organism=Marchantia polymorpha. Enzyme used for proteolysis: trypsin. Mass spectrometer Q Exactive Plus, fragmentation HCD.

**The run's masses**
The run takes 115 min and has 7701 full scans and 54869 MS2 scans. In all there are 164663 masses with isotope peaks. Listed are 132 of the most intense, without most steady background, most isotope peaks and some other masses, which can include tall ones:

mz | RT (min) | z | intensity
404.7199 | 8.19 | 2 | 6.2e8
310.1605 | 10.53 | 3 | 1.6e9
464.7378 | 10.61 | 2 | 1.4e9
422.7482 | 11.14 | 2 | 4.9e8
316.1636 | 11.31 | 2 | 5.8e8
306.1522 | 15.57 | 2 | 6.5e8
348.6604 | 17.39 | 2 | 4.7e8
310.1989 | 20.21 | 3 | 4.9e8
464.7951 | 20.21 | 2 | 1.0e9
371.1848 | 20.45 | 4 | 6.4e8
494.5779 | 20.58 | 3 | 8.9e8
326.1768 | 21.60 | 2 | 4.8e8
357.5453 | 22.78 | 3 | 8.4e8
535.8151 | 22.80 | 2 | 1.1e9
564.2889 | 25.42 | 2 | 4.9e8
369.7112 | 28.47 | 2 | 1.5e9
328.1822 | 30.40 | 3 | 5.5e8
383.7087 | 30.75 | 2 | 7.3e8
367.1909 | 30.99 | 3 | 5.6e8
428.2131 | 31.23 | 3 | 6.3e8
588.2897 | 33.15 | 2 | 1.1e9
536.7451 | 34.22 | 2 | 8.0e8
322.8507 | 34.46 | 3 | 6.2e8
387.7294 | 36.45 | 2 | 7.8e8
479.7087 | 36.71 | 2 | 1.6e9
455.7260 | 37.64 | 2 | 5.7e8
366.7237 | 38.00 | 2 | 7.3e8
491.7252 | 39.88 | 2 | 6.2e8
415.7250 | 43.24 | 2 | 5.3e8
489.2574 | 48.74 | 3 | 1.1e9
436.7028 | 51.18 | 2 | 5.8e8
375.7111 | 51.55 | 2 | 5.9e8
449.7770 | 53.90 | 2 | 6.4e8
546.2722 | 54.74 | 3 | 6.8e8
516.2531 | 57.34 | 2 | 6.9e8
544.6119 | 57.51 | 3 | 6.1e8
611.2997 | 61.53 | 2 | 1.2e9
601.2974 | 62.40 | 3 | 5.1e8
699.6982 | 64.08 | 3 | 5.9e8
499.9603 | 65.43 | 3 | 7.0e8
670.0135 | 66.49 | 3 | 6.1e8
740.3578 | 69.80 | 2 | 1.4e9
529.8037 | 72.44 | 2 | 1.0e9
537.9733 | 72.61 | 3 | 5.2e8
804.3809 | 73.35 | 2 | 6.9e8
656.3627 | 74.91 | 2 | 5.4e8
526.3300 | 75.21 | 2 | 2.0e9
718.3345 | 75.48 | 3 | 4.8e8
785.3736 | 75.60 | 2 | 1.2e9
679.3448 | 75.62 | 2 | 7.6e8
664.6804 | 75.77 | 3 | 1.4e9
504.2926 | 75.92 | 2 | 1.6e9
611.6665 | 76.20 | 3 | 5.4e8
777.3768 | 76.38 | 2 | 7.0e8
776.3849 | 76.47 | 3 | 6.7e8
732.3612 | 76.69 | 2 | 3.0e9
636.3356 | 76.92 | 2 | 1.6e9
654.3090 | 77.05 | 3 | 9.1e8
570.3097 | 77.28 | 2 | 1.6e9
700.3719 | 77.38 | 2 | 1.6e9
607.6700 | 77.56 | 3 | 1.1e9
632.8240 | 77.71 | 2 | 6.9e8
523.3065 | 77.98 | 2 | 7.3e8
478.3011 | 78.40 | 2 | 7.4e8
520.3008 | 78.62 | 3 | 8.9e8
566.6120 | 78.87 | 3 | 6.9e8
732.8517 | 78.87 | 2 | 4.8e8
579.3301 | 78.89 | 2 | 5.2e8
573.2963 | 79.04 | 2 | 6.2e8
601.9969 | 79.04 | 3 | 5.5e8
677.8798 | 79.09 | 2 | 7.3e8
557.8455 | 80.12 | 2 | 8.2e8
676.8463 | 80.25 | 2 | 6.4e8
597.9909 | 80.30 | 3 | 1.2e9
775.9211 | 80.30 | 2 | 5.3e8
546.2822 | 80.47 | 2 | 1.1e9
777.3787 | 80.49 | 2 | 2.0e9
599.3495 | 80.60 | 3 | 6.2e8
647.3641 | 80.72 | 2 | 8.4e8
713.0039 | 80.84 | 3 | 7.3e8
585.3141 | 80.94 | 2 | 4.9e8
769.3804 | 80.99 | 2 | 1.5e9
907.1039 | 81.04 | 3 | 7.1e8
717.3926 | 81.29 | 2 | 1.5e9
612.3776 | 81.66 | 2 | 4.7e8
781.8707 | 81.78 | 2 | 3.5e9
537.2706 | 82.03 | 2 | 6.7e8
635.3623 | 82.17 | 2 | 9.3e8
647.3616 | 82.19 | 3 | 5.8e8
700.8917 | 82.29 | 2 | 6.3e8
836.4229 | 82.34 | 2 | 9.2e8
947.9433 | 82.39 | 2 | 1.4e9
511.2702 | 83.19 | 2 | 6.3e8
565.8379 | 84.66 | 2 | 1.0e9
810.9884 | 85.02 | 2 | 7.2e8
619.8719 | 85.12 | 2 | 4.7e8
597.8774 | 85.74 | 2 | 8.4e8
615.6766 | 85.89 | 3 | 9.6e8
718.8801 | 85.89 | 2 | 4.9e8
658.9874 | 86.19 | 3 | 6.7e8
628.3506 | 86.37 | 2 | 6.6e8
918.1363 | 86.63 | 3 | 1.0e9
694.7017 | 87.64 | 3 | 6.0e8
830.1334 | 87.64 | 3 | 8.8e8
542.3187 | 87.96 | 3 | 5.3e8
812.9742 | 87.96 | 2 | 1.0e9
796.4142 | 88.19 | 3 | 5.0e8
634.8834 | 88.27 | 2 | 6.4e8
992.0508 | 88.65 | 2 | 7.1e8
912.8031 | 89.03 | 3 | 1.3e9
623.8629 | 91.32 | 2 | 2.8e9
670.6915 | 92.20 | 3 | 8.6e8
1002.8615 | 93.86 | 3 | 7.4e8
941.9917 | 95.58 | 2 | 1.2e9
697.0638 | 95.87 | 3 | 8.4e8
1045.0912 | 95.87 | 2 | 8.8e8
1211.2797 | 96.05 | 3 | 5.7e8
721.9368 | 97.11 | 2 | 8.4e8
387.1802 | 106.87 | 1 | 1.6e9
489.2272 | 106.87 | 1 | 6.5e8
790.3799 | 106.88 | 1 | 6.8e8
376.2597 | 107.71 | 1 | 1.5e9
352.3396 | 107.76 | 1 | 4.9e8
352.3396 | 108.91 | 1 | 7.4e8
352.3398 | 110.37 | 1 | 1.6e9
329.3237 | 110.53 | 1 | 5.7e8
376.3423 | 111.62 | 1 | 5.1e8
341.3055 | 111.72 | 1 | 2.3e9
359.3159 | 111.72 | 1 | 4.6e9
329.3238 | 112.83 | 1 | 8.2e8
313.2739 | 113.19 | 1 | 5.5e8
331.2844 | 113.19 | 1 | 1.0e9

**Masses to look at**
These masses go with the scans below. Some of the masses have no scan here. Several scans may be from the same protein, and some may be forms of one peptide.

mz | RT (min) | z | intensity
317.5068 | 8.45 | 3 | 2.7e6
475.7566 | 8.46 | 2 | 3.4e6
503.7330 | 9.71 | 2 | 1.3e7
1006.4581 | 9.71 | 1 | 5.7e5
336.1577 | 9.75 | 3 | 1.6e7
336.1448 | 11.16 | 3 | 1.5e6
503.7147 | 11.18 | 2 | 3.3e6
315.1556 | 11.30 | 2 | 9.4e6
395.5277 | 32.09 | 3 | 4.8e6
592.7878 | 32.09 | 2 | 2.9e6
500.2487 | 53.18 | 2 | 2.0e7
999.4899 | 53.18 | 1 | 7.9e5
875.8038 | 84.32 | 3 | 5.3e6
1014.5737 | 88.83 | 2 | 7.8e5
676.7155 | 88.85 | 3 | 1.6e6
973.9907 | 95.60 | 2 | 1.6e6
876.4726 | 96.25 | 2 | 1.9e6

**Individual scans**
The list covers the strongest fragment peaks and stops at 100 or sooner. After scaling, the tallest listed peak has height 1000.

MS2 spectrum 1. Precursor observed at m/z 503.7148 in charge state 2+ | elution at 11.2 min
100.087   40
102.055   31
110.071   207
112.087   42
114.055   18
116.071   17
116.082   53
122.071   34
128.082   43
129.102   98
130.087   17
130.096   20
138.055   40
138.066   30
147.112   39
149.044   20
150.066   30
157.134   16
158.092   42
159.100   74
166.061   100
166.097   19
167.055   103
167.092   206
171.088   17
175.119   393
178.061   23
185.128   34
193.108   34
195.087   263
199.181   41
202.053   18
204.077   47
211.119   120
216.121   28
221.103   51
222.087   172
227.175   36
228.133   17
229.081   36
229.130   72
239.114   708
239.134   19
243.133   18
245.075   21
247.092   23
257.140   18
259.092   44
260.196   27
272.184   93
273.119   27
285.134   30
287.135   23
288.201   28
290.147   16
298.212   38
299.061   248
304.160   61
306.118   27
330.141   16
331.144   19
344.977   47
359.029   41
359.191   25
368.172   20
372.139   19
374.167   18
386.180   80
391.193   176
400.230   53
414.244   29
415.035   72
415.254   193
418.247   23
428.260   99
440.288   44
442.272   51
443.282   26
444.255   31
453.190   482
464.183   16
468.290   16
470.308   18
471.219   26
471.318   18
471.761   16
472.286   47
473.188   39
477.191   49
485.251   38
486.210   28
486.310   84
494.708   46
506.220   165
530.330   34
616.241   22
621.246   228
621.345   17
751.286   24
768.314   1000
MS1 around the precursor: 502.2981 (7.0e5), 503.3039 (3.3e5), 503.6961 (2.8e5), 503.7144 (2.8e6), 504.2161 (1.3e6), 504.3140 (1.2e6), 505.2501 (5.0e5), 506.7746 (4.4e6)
Proposed peptides:
* THFDDSER, 99%
Protein: non-specific serine/threonine protein kinase (MARPO_0079s0050, A0A2R6WL05)
What each peak is: 102.055: immonium E, 110.071: immonium H, 112.087: immonium R-NH3, 158.092: y1-NH3+, 175.119: y1+, 211.119: a2+, 221.103: b2-H2O+, 239.114: b2+, 257.140: HF-CO internal, 285.134: HF internal, 287.135: y2-NH3+, 304.160: y2+, 368.172: b3-H2O+, 374.167: y3-NH3+, 386.180: b3+, 391.193: y3+, 453.190: y7++, 494.708: precursor-H2O++, 506.220: y4+, 616.241: b5+, 621.246: y5+, 751.286: y6-NH3+, 768.314: y6+

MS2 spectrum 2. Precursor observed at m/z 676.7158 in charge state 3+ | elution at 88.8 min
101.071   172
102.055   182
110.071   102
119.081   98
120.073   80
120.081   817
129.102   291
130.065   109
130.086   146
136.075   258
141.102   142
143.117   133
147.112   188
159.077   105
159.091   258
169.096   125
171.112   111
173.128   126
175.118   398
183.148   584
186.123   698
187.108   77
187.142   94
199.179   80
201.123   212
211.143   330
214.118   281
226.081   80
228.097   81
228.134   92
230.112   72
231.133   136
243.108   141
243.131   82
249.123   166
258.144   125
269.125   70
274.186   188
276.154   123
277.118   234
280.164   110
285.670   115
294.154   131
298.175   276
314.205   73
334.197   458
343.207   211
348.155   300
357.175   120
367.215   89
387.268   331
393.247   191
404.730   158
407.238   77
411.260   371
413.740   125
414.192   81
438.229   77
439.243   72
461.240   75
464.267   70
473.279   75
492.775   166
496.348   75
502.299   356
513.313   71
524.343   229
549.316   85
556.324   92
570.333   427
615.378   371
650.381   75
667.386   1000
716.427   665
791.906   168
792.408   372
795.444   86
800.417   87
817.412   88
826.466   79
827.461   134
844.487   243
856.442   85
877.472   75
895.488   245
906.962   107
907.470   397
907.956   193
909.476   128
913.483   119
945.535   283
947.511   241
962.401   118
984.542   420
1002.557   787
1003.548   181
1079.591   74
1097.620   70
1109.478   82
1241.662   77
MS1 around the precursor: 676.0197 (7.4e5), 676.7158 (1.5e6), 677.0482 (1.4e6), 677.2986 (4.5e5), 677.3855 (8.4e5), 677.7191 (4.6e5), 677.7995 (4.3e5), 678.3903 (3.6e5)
Proposed peptides:
* PISLIGSTGSIGTQTLDIVR, 99%
Protein: 1-deoxy-D-xylulose-5-phosphate reductoisomerase (AXG93_2317s1010, A0A176WN44)
What each peak is: 101.071: immonium Q, 175.118: y1+, 183.148: a2+, 211.143: b2+, 258.144: IGS internal, 274.186: y2+, 280.164: b3-H2O+, 298.175: b3+, 314.205: ISL internal, 387.268: y3+, 393.247: b4-H2O+, 411.260: b4+, 413.740: y7-H2O++, 464.267: y8-H2O++, 492.775: y9-H2O++, 496.348: a5+, 502.299: y4+, 524.343: b5+, 549.316: y10-H2O++, 615.378: y5+, 650.381: b7-H2O+, 716.427: y6+, 826.466: b9+, 827.461: y7-NH3+, 844.487: y7+, 895.488: b10-H2O+, 945.535: y8+, 984.542: y9-H2O+, 1002.557: y9+, 1097.620: y10-H2O+

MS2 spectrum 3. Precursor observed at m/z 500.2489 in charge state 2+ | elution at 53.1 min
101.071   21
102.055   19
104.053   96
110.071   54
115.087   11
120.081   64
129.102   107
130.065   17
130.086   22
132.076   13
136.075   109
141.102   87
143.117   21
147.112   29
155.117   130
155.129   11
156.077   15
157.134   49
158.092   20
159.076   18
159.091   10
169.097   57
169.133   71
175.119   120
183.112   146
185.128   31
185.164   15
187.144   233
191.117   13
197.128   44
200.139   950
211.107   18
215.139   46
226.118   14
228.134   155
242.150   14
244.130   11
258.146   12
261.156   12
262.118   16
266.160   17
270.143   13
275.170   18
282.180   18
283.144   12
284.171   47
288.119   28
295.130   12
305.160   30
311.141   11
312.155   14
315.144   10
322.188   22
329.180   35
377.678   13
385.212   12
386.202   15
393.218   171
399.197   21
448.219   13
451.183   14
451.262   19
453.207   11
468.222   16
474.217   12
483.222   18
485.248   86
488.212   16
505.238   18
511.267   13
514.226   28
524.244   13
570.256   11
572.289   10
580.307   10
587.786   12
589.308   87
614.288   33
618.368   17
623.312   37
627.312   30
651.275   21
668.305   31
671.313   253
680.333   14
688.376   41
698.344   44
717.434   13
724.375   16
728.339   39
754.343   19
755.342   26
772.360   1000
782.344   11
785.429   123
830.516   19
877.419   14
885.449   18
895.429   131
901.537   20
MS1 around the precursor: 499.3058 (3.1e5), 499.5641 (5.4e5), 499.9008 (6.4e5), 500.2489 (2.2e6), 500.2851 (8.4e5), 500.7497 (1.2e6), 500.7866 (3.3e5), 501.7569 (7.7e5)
Proposed peptides:
* NITGEYFR, 99%
Protein: Uncharacterized protein (AXG93_2139s1300, A0A176WK84)
What each peak is: 102.055: immonium E, 120.081: immonium F, 136.075: immonium Y, 158.092: y1-NH3+, 159.076: TG internal, 175.119: y1+, 187.144: IT-CO internal, 197.128: IT-H2O internal, 200.139: a2+, 211.107: b2-NH3+, 215.139: IT internal, 228.134: b2+, 288.119: TGE internal, 305.160: y2-NH3+, 312.155: b3-NH3+, 322.188: y2+, 329.180: b3+, 377.678: y6-H2O++, 386.202: b4+, 451.183: TGEY internal, 468.222: y3-NH3+, 485.248: y3+, 614.288: y4+, 671.313: y5+, 754.343: y6-H2O+, 755.342: y6-NH3+, 772.360: y6+, 885.449: y7+

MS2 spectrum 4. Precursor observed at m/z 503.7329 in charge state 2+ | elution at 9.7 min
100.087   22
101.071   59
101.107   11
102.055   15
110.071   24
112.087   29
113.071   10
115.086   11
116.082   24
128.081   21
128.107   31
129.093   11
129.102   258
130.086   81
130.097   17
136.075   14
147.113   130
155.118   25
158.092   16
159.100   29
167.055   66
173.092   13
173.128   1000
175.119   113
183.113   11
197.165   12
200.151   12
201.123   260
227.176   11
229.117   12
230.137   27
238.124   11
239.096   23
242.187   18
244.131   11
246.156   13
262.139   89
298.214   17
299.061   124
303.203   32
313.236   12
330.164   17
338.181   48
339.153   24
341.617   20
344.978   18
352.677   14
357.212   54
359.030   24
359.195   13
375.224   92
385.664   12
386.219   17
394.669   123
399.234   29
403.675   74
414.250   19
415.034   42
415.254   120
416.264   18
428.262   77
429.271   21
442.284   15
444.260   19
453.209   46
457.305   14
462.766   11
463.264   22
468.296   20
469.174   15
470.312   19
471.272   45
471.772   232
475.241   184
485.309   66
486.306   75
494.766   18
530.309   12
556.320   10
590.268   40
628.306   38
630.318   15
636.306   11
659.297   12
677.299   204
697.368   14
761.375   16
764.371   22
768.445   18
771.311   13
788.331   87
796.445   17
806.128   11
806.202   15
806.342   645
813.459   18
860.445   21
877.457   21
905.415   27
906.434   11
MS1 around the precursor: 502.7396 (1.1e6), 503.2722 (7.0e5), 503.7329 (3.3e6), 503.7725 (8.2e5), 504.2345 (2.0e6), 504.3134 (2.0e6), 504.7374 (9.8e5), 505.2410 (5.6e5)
Proposed peptides:
* TVESDHYR, 99%
Protein: Uncharacterized protein (AXG93_2139s1300, A0A176WK84)
What each peak is: 102.055: immonium E, 110.071: immonium H, 112.087: immonium R-NH3, 136.075: immonium Y, 158.092: y1-NH3+, 173.128: a2+, 175.119: y1+, 183.113: b2-H2O+, 201.123: b2+, 229.117: VE internal, 330.164: b3+, 338.181: y2+, 339.153: y5++, 394.669: y6-H2O++, 403.675: y6++, 453.209: y7++, 475.241: y3+, 590.268: y4+, 677.299: y5+, 788.331: y6-H2O+, 806.342: y6+, 905.415: y7+

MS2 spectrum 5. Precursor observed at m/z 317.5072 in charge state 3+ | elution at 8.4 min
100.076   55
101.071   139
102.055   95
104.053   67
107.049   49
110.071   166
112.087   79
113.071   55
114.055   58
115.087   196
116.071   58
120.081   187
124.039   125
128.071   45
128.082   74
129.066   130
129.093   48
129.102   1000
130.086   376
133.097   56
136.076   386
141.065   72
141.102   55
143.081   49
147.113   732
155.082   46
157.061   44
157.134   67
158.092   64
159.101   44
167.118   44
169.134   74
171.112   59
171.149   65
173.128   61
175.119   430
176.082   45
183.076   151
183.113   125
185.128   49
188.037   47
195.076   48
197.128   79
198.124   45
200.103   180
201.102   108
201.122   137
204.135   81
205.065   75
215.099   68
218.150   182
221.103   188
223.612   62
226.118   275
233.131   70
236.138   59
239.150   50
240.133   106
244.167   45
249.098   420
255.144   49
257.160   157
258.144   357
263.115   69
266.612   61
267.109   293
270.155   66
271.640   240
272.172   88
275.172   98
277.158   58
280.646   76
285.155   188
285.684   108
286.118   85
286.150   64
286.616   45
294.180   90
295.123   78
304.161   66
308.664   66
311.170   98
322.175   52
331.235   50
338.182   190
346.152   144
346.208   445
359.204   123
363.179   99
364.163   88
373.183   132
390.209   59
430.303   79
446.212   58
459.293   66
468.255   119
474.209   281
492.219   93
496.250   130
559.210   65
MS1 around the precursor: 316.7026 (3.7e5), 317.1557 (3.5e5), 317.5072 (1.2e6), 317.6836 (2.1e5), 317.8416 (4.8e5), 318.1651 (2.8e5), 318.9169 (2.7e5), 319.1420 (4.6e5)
Proposed peptides:
* EHPQLAQK, 99%
Protein: non-specific serine/threonine protein kinase (MARPO_0079s0050, A0A2R6WL05)
What each peak is: 101.071: immonium Q, 102.055: a1+, 110.071: immonium H, 129.102: y1-H2O+, 130.086: y1-NH3+, 147.113: y1+, 249.098: b2-H2O+, 257.160: y2-H2O+, 258.144: y2-NH3+, 267.109: b2+, 275.172: y2+, 294.180: y5++, 346.152: b3-H2O+, 346.208: y3+, 363.179: HPQ internal, 364.163: b3+, 459.293: y4+, 474.209: b4-H2O+, 492.219: b4+

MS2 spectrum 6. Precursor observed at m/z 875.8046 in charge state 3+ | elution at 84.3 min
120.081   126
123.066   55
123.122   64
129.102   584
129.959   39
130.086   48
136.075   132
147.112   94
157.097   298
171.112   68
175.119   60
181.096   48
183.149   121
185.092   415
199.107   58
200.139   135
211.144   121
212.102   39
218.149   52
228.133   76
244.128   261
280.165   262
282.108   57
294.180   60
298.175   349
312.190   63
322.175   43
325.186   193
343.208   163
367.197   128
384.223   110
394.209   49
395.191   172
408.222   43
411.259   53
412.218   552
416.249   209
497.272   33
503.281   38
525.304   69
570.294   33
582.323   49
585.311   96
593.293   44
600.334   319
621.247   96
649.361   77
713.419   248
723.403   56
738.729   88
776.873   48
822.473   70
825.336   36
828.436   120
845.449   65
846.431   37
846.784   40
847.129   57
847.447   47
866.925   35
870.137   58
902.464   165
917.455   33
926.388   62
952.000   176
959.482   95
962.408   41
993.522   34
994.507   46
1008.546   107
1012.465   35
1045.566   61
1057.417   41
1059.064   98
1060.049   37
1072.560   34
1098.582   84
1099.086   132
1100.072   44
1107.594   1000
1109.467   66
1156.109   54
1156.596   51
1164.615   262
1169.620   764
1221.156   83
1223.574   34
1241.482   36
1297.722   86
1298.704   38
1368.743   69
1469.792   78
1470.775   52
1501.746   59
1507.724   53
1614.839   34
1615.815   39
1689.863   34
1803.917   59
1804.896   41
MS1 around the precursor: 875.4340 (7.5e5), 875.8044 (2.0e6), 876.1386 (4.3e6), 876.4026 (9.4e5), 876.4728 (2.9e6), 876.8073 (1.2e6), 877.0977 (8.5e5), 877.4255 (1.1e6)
Proposed peptides:
* SPLNPTLVNGYTAKPLMDLPSPTAK, 99%
Protein: Uncharacterized protein (AXG93_2139s1300, A0A176WK84)
What each peak is: 129.102: y1-H2O+, 130.086: y1-NH3+, 136.075: immonium Y, 147.112: y1+, 157.097: a2+, 171.112: PT-CO internal, 181.096: PT-H2O internal, 183.149: PL-CO internal, 185.092: b2+, 199.107: PT internal, 200.139: y2-H2O+, 211.144: PL internal, 212.102: NP internal, 218.149: y2+, 228.133: LN internal, 280.165: b3-H2O+, 294.180: PTL-H2O internal, 298.175: b3+, 312.190: PTL internal, 325.186: PLN internal, 384.223: a4+, 394.209: b4-H2O+, 395.191: b4-NH3+, 411.259: PTLV internal, 412.218: b4+, 416.249: y4+, 503.281: y5+, 525.304: PTLVN internal, 570.294: PLMDL internal, 582.323: y6-H2O+, 585.311: y11++, 593.293: b6-NH3+, 600.334: y6+, 649.361: y12++, 713.419: y7+, 723.403: b7+, 822.473: b8+, 828.436: y8+, 845.449: y16++, 870.137: precursor-NH3+++, 902.464: y17++, 952.000: y18++, 959.482: y9+, 993.522: b10+, 1008.546: y19++, 1059.064: y20++, 1072.560: y10+, 1098.582: y21-H2O++, 1099.086: y21-NH3++, 1107.594: y21++, 1156.109: y22-NH3++, 1156.596: b11+, 1164.615: y22++, 1169.620: y11+, 1221.156: y23++, 1297.722: y12+, 1368.743: y13+, 1469.792: y14+, 1614.839: y15-H2O+, 1615.815: y15-NH3+, 1689.863: y16+, 1803.917: y17+

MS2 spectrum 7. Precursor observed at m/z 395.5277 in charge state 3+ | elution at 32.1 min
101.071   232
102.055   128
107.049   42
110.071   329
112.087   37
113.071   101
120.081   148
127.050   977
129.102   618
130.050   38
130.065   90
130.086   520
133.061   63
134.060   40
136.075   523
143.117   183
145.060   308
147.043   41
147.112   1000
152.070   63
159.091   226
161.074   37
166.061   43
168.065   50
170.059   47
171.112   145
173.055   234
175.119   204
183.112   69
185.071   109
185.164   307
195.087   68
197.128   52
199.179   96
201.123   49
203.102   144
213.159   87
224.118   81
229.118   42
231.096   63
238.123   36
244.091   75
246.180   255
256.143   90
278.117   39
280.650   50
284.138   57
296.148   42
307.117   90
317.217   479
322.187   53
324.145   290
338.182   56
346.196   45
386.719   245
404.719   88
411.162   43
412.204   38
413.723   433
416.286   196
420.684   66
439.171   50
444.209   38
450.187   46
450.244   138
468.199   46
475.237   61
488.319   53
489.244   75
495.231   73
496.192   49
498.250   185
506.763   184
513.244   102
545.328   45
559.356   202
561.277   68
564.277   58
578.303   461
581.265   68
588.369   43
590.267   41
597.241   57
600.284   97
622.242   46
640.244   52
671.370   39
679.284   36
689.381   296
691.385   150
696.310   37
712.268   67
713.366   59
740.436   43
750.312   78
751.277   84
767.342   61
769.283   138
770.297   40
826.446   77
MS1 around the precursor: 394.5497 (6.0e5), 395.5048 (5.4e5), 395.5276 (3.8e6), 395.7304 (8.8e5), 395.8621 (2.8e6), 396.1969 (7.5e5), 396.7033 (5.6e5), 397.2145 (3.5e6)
Proposed peptides:
* GDWHGSEVAVK, 99%
Protein: non-specific serine/threonine protein kinase (MARPO_0079s0050, A0A2R6WL05)
What each peak is: 102.055: immonium E, 110.071: immonium H, 129.102: y1-H2O+, 130.086: y1-NH3+, 145.060: a2+, 147.112: y1+, 159.091: immonium W, 173.055: b2+, 246.180: y2+, 317.217: y3+, 404.719: y8-H2O++, 411.162: HGSE internal, 413.723: y8++, 416.286: y4+, 439.171: DWH internal, 468.199: a4+, 496.192: b4+, 498.250: y9-NH3++, 506.763: y9++, 545.328: y5+, 564.277: y10++, 640.244: b6+, 671.370: y7-H2O+, 689.381: y7+, 751.277: b7-H2O+, 769.283: b7+, 826.446: y8+

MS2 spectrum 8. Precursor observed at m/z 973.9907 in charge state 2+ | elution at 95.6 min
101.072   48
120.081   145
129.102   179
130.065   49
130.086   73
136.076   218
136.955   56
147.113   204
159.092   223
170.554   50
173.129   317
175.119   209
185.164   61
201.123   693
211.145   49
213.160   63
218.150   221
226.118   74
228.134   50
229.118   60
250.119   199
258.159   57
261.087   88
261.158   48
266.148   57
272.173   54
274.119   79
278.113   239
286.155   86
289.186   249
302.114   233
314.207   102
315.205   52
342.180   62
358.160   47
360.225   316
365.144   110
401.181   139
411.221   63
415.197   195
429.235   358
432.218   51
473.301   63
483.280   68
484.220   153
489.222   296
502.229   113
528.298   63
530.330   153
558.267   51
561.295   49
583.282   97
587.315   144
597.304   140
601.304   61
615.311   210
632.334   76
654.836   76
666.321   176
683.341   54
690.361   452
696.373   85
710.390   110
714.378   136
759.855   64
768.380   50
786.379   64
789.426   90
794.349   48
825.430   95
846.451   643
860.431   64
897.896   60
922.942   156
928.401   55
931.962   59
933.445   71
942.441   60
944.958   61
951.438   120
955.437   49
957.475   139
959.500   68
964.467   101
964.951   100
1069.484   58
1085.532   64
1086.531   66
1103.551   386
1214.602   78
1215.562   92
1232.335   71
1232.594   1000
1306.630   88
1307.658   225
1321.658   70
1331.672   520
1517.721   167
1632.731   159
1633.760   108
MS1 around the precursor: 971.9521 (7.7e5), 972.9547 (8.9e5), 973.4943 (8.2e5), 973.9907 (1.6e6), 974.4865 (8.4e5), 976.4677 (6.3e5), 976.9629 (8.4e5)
Proposed peptides:
* SLIDWVEEQGVC[Carbamidomethyl]GLAAAK isolated at M+1, 99%
Protein: Uncharacterized protein (AXG93_2139s1300, A0A176WK84)
What each peak is: 101.072: immonium Q, 129.102: y1-H2O+, 130.086: y1-NH3+, 147.113: y1+, 159.092: immonium W, 173.129: a2+, 201.123: b2+, 218.150: y2+, 229.118: ID internal, 258.159: WV-CO internal, 274.119: DW-CO internal, 286.155: WV internal, 289.186: y3+, 302.114: DW internal, 314.207: b3+, 358.160: VEE internal, 360.225: y4+, 401.181: DWV internal, 411.221: b4-H2O+, 415.197: IDW internal, 429.235: b4+, 530.330: y6+, 587.315: a5+, 597.304: b5-H2O+, 615.311: b5+, 690.361: y7+, 696.373: b6-H2O+, 714.378: b6+, 789.426: y8+, 846.451: y9+, 957.475: y10-NH3+, 1085.532: y11-H2O+, 1086.531: y11-NH3+, 1103.551: y11+, 1215.562: y12-NH3+, 1232.594: y12+, 1331.672: y13+

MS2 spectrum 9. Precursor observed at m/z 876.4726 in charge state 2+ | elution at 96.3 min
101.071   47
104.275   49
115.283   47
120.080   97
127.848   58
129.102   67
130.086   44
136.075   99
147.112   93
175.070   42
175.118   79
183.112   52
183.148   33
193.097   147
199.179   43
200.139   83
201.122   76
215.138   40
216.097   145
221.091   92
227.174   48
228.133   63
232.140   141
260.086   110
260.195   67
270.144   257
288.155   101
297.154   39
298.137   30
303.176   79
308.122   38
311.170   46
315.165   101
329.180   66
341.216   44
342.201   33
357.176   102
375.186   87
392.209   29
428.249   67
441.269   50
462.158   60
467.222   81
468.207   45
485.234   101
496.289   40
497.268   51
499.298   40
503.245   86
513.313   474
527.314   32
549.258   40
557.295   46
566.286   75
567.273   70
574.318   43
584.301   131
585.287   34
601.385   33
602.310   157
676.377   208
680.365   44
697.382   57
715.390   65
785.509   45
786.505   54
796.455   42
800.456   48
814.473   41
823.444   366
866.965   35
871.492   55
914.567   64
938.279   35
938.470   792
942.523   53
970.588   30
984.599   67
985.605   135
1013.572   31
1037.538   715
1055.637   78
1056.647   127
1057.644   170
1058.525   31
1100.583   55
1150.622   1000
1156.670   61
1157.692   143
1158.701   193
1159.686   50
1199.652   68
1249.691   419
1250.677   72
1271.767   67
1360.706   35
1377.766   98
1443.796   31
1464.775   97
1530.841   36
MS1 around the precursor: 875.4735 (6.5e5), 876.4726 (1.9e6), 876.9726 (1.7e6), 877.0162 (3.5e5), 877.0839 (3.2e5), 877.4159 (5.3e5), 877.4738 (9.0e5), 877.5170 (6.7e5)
Proposed peptides:
* SSLSQVLVDFYPLAGR, 99%
Protein: Uncharacterized protein (AXG93_2139s1300, A0A176WK84)
What each peak is: 101.071: immonium Q, 120.080: immonium F, 136.075: immonium Y, 175.070: b2+, 175.118: y1+, 183.112: SL-H2O internal, 200.139: QV-CO internal, 201.122: SL internal, 216.097: SQ internal, 228.133: QV internal, 232.140: y2+, 270.144: b3-H2O+, 288.155: b3+, 297.154: SQV-H2O internal, 303.176: y3+, 311.170: LSQ-H2O internal, 315.165: SQV internal, 329.180: LSQ internal, 341.216: QVL internal, 357.176: b4-H2O+, 375.186: b4+, 428.249: LSQV internal, 485.234: b5-H2O+, 496.289: y5-NH3+, 503.245: b5+, 513.313: y5+, 574.318: a6+, 584.301: b6-H2O+, 585.287: b6-NH3+, 602.310: b6+, 676.377: y6+, 680.365: y12-H2O++, 697.382: b7-H2O+, 715.390: b7+, 796.455: b8-H2O+, 814.473: b8+, 823.444: y7+, 938.470: y8+, 1037.538: y9+, 1150.622: y10+, 1249.691: y11+, 1360.706: y12-NH3+, 1464.775: y13+

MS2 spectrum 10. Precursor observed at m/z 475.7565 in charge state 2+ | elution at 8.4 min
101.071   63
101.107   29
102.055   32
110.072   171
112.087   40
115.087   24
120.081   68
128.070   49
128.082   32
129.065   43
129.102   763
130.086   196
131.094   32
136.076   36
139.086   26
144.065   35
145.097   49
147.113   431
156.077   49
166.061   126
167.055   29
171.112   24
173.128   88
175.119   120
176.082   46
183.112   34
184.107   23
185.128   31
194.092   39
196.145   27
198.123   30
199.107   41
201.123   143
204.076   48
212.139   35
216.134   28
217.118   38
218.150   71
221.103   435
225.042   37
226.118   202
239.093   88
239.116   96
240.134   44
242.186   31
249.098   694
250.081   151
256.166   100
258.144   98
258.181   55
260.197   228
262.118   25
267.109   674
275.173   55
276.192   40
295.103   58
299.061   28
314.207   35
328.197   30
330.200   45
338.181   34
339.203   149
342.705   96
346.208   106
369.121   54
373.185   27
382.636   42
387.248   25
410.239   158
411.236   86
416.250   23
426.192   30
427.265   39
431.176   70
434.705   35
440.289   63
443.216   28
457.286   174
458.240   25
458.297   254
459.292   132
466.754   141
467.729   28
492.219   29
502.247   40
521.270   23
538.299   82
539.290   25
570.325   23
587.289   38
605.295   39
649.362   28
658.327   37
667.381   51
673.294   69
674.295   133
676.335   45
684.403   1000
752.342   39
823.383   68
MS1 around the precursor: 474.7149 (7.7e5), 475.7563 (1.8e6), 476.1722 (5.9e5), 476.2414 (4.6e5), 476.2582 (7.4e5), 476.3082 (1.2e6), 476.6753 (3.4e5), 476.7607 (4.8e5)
The same neutral mass as scan 5, in a different charge state and at about the same time. The peaks in common include scan 5's b2+, b4+, y1+, y2+, y3+ and y4+.
Proposed peptides:
* EHPQLAQK, 99%
Protein: non-specific serine/threonine protein kinase (MARPO_0079s0050, A0A2R6WL05)
What each peak is: 101.071: immonium Q, 101.107: immonium K, 102.055: a1+, 110.072: immonium H, 129.102: y1-H2O+, 130.086: y1-NH3+, 147.113: y1+, 185.128: LA internal, 198.123: PQ-CO internal, 226.118: PQ internal, 239.116: a2+, 249.098: b2-H2O+, 258.144: y2-NH3+, 267.109: b2+, 275.173: y2+, 328.197: y3-H2O+, 339.203: PQL internal, 342.705: y6++, 346.208: y3+, 410.239: PQLA internal, 411.236: y7++, 459.292: y4+, 466.754: precursor-H2O++, 492.219: b4+, 538.299: PQLAQ internal, 570.325: y5-NH3+, 587.289: b5-H2O+, 658.327: b6-H2O+, 667.381: y6-NH3+, 676.335: b6+, 684.403: y6+

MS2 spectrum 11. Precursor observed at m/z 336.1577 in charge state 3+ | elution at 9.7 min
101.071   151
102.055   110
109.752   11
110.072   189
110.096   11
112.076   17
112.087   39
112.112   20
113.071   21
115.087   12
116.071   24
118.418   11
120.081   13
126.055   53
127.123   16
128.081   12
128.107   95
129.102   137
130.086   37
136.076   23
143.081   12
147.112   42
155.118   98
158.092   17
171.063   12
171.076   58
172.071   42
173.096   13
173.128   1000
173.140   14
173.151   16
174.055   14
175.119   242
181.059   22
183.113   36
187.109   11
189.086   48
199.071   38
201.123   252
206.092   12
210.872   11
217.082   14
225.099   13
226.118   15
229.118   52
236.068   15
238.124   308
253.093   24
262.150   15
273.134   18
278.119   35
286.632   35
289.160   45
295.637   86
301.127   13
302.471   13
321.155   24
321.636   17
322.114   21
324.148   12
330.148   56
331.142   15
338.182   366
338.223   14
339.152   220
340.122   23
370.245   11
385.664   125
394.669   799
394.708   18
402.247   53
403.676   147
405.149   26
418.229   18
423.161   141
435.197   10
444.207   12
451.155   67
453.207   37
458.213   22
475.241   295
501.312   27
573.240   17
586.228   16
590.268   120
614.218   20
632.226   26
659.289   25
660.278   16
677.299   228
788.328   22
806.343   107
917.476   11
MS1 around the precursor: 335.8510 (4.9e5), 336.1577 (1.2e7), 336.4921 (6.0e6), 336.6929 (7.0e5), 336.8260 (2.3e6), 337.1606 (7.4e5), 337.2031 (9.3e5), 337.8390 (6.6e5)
Same neutral mass as scan 4, in a different charge state and at about the same time. The peaks in common include scan 4's y2+, y3+, y4+, y5+, y5++, y6+, y6++ and y7++.
Proposed peptides:
* TVESDHYR, 99%
Protein: Uncharacterized protein (AXG93_2139s1300, A0A176WK84)
What each peak is: 102.055: immonium E, 110.072: immonium H, 112.087: immonium R-NH3, 136.076: immonium Y, 158.092: y1-NH3+, 173.128: a2+, 175.119: y1+, 183.113: b2-H2O+, 189.086: ES-CO internal, 199.071: ES-H2O internal, 201.123: b2+, 217.082: ES internal, 225.099: DH-CO internal, 229.118: VE internal, 238.124: y3++, 253.093: DH internal, 273.134: HY-CO internal, 286.632: y4-H2O++, 295.637: y4++, 301.127: HY internal, 321.155: y2-NH3+, 338.182: y2+, 339.152: y5++, 394.669: y6-H2O++, 403.676: y6++, 444.207: y7-H2O++, 453.207: y7++, 458.213: y3-NH3+, 475.241: y3+, 573.240: y4-NH3+, 590.268: y4+, 659.289: y5-H2O+, 660.278: y5-NH3+, 677.299: y5+, 788.328: y6-H2O+, 806.343: y6+

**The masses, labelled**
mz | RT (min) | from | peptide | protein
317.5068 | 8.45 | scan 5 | EHPQLAQK | non-specific serine/threonine protein kinase (A0A2R6WL05)
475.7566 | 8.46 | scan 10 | EHPQLAQK | non-specific serine/threonine protein kinase (A0A2R6WL05)
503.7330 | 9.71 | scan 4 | TVESDHYR | Uncharacterized protein (A0A176WK84)
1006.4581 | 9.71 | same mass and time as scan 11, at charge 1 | TVESDHYR | Uncharacterized protein (A0A176WK84)
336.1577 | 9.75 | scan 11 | TVESDHYR | Uncharacterized protein (A0A176WK84)
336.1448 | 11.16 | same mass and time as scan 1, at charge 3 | THFDDSER | non-specific serine/threonine protein kinase (A0A2R6WL05)
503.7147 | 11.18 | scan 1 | THFDDSER | non-specific serine/threonine protein kinase (A0A2R6WL05)
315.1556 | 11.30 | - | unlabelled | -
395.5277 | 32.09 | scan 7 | GDWHGSEVAVK | non-specific serine/threonine protein kinase (A0A2R6WL05)
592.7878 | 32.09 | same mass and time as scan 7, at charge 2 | GDWHGSEVAVK | non-specific serine/threonine protein kinase (A0A2R6WL05)
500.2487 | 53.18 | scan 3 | NITGEYFR | Uncharacterized protein (A0A176WK84)
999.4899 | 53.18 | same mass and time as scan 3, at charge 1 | NITGEYFR | Uncharacterized protein (A0A176WK84)
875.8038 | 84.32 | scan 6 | SPLNPTLVNGYTAKPLMDLPSPTAK | Uncharacterized protein (A0A176WK84)
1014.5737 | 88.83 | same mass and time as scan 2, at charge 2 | PISLIGSTGSIGTQTLDIVR | 1-deoxy-D-xylulose-5-phosphate reductoisomerase (A0A176WN44)
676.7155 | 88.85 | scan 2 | PISLIGSTGSIGTQTLDIVR | 1-deoxy-D-xylulose-5-phosphate reductoisomerase (A0A176WN44)
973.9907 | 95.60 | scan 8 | SLIDWVEEQGVC[Carbamidomethyl]GLAAAK isolated at M+1 | Uncharacterized protein (A0A176WK84)
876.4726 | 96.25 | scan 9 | SSLSQVLVDFYPLAGR | Uncharacterized protein (A0A176WK84)

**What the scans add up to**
- Scans 1, 5, 7 and 10: 3 peptides of non-specific serine/threonine protein kinase (MARPO_0079s0050, A0A2R6WL05). These scans cover residues 550-557, 779-786 and 893-903 of its 1180 residues.
- Scans 3, 4, 6, 8, 9 and 11: 5 peptides of Uncharacterized protein (AXG93_2139s1300, A0A176WK84). These scans cover residues 131-146, 271-295, 367-374 and 437-462 of its 547 residues.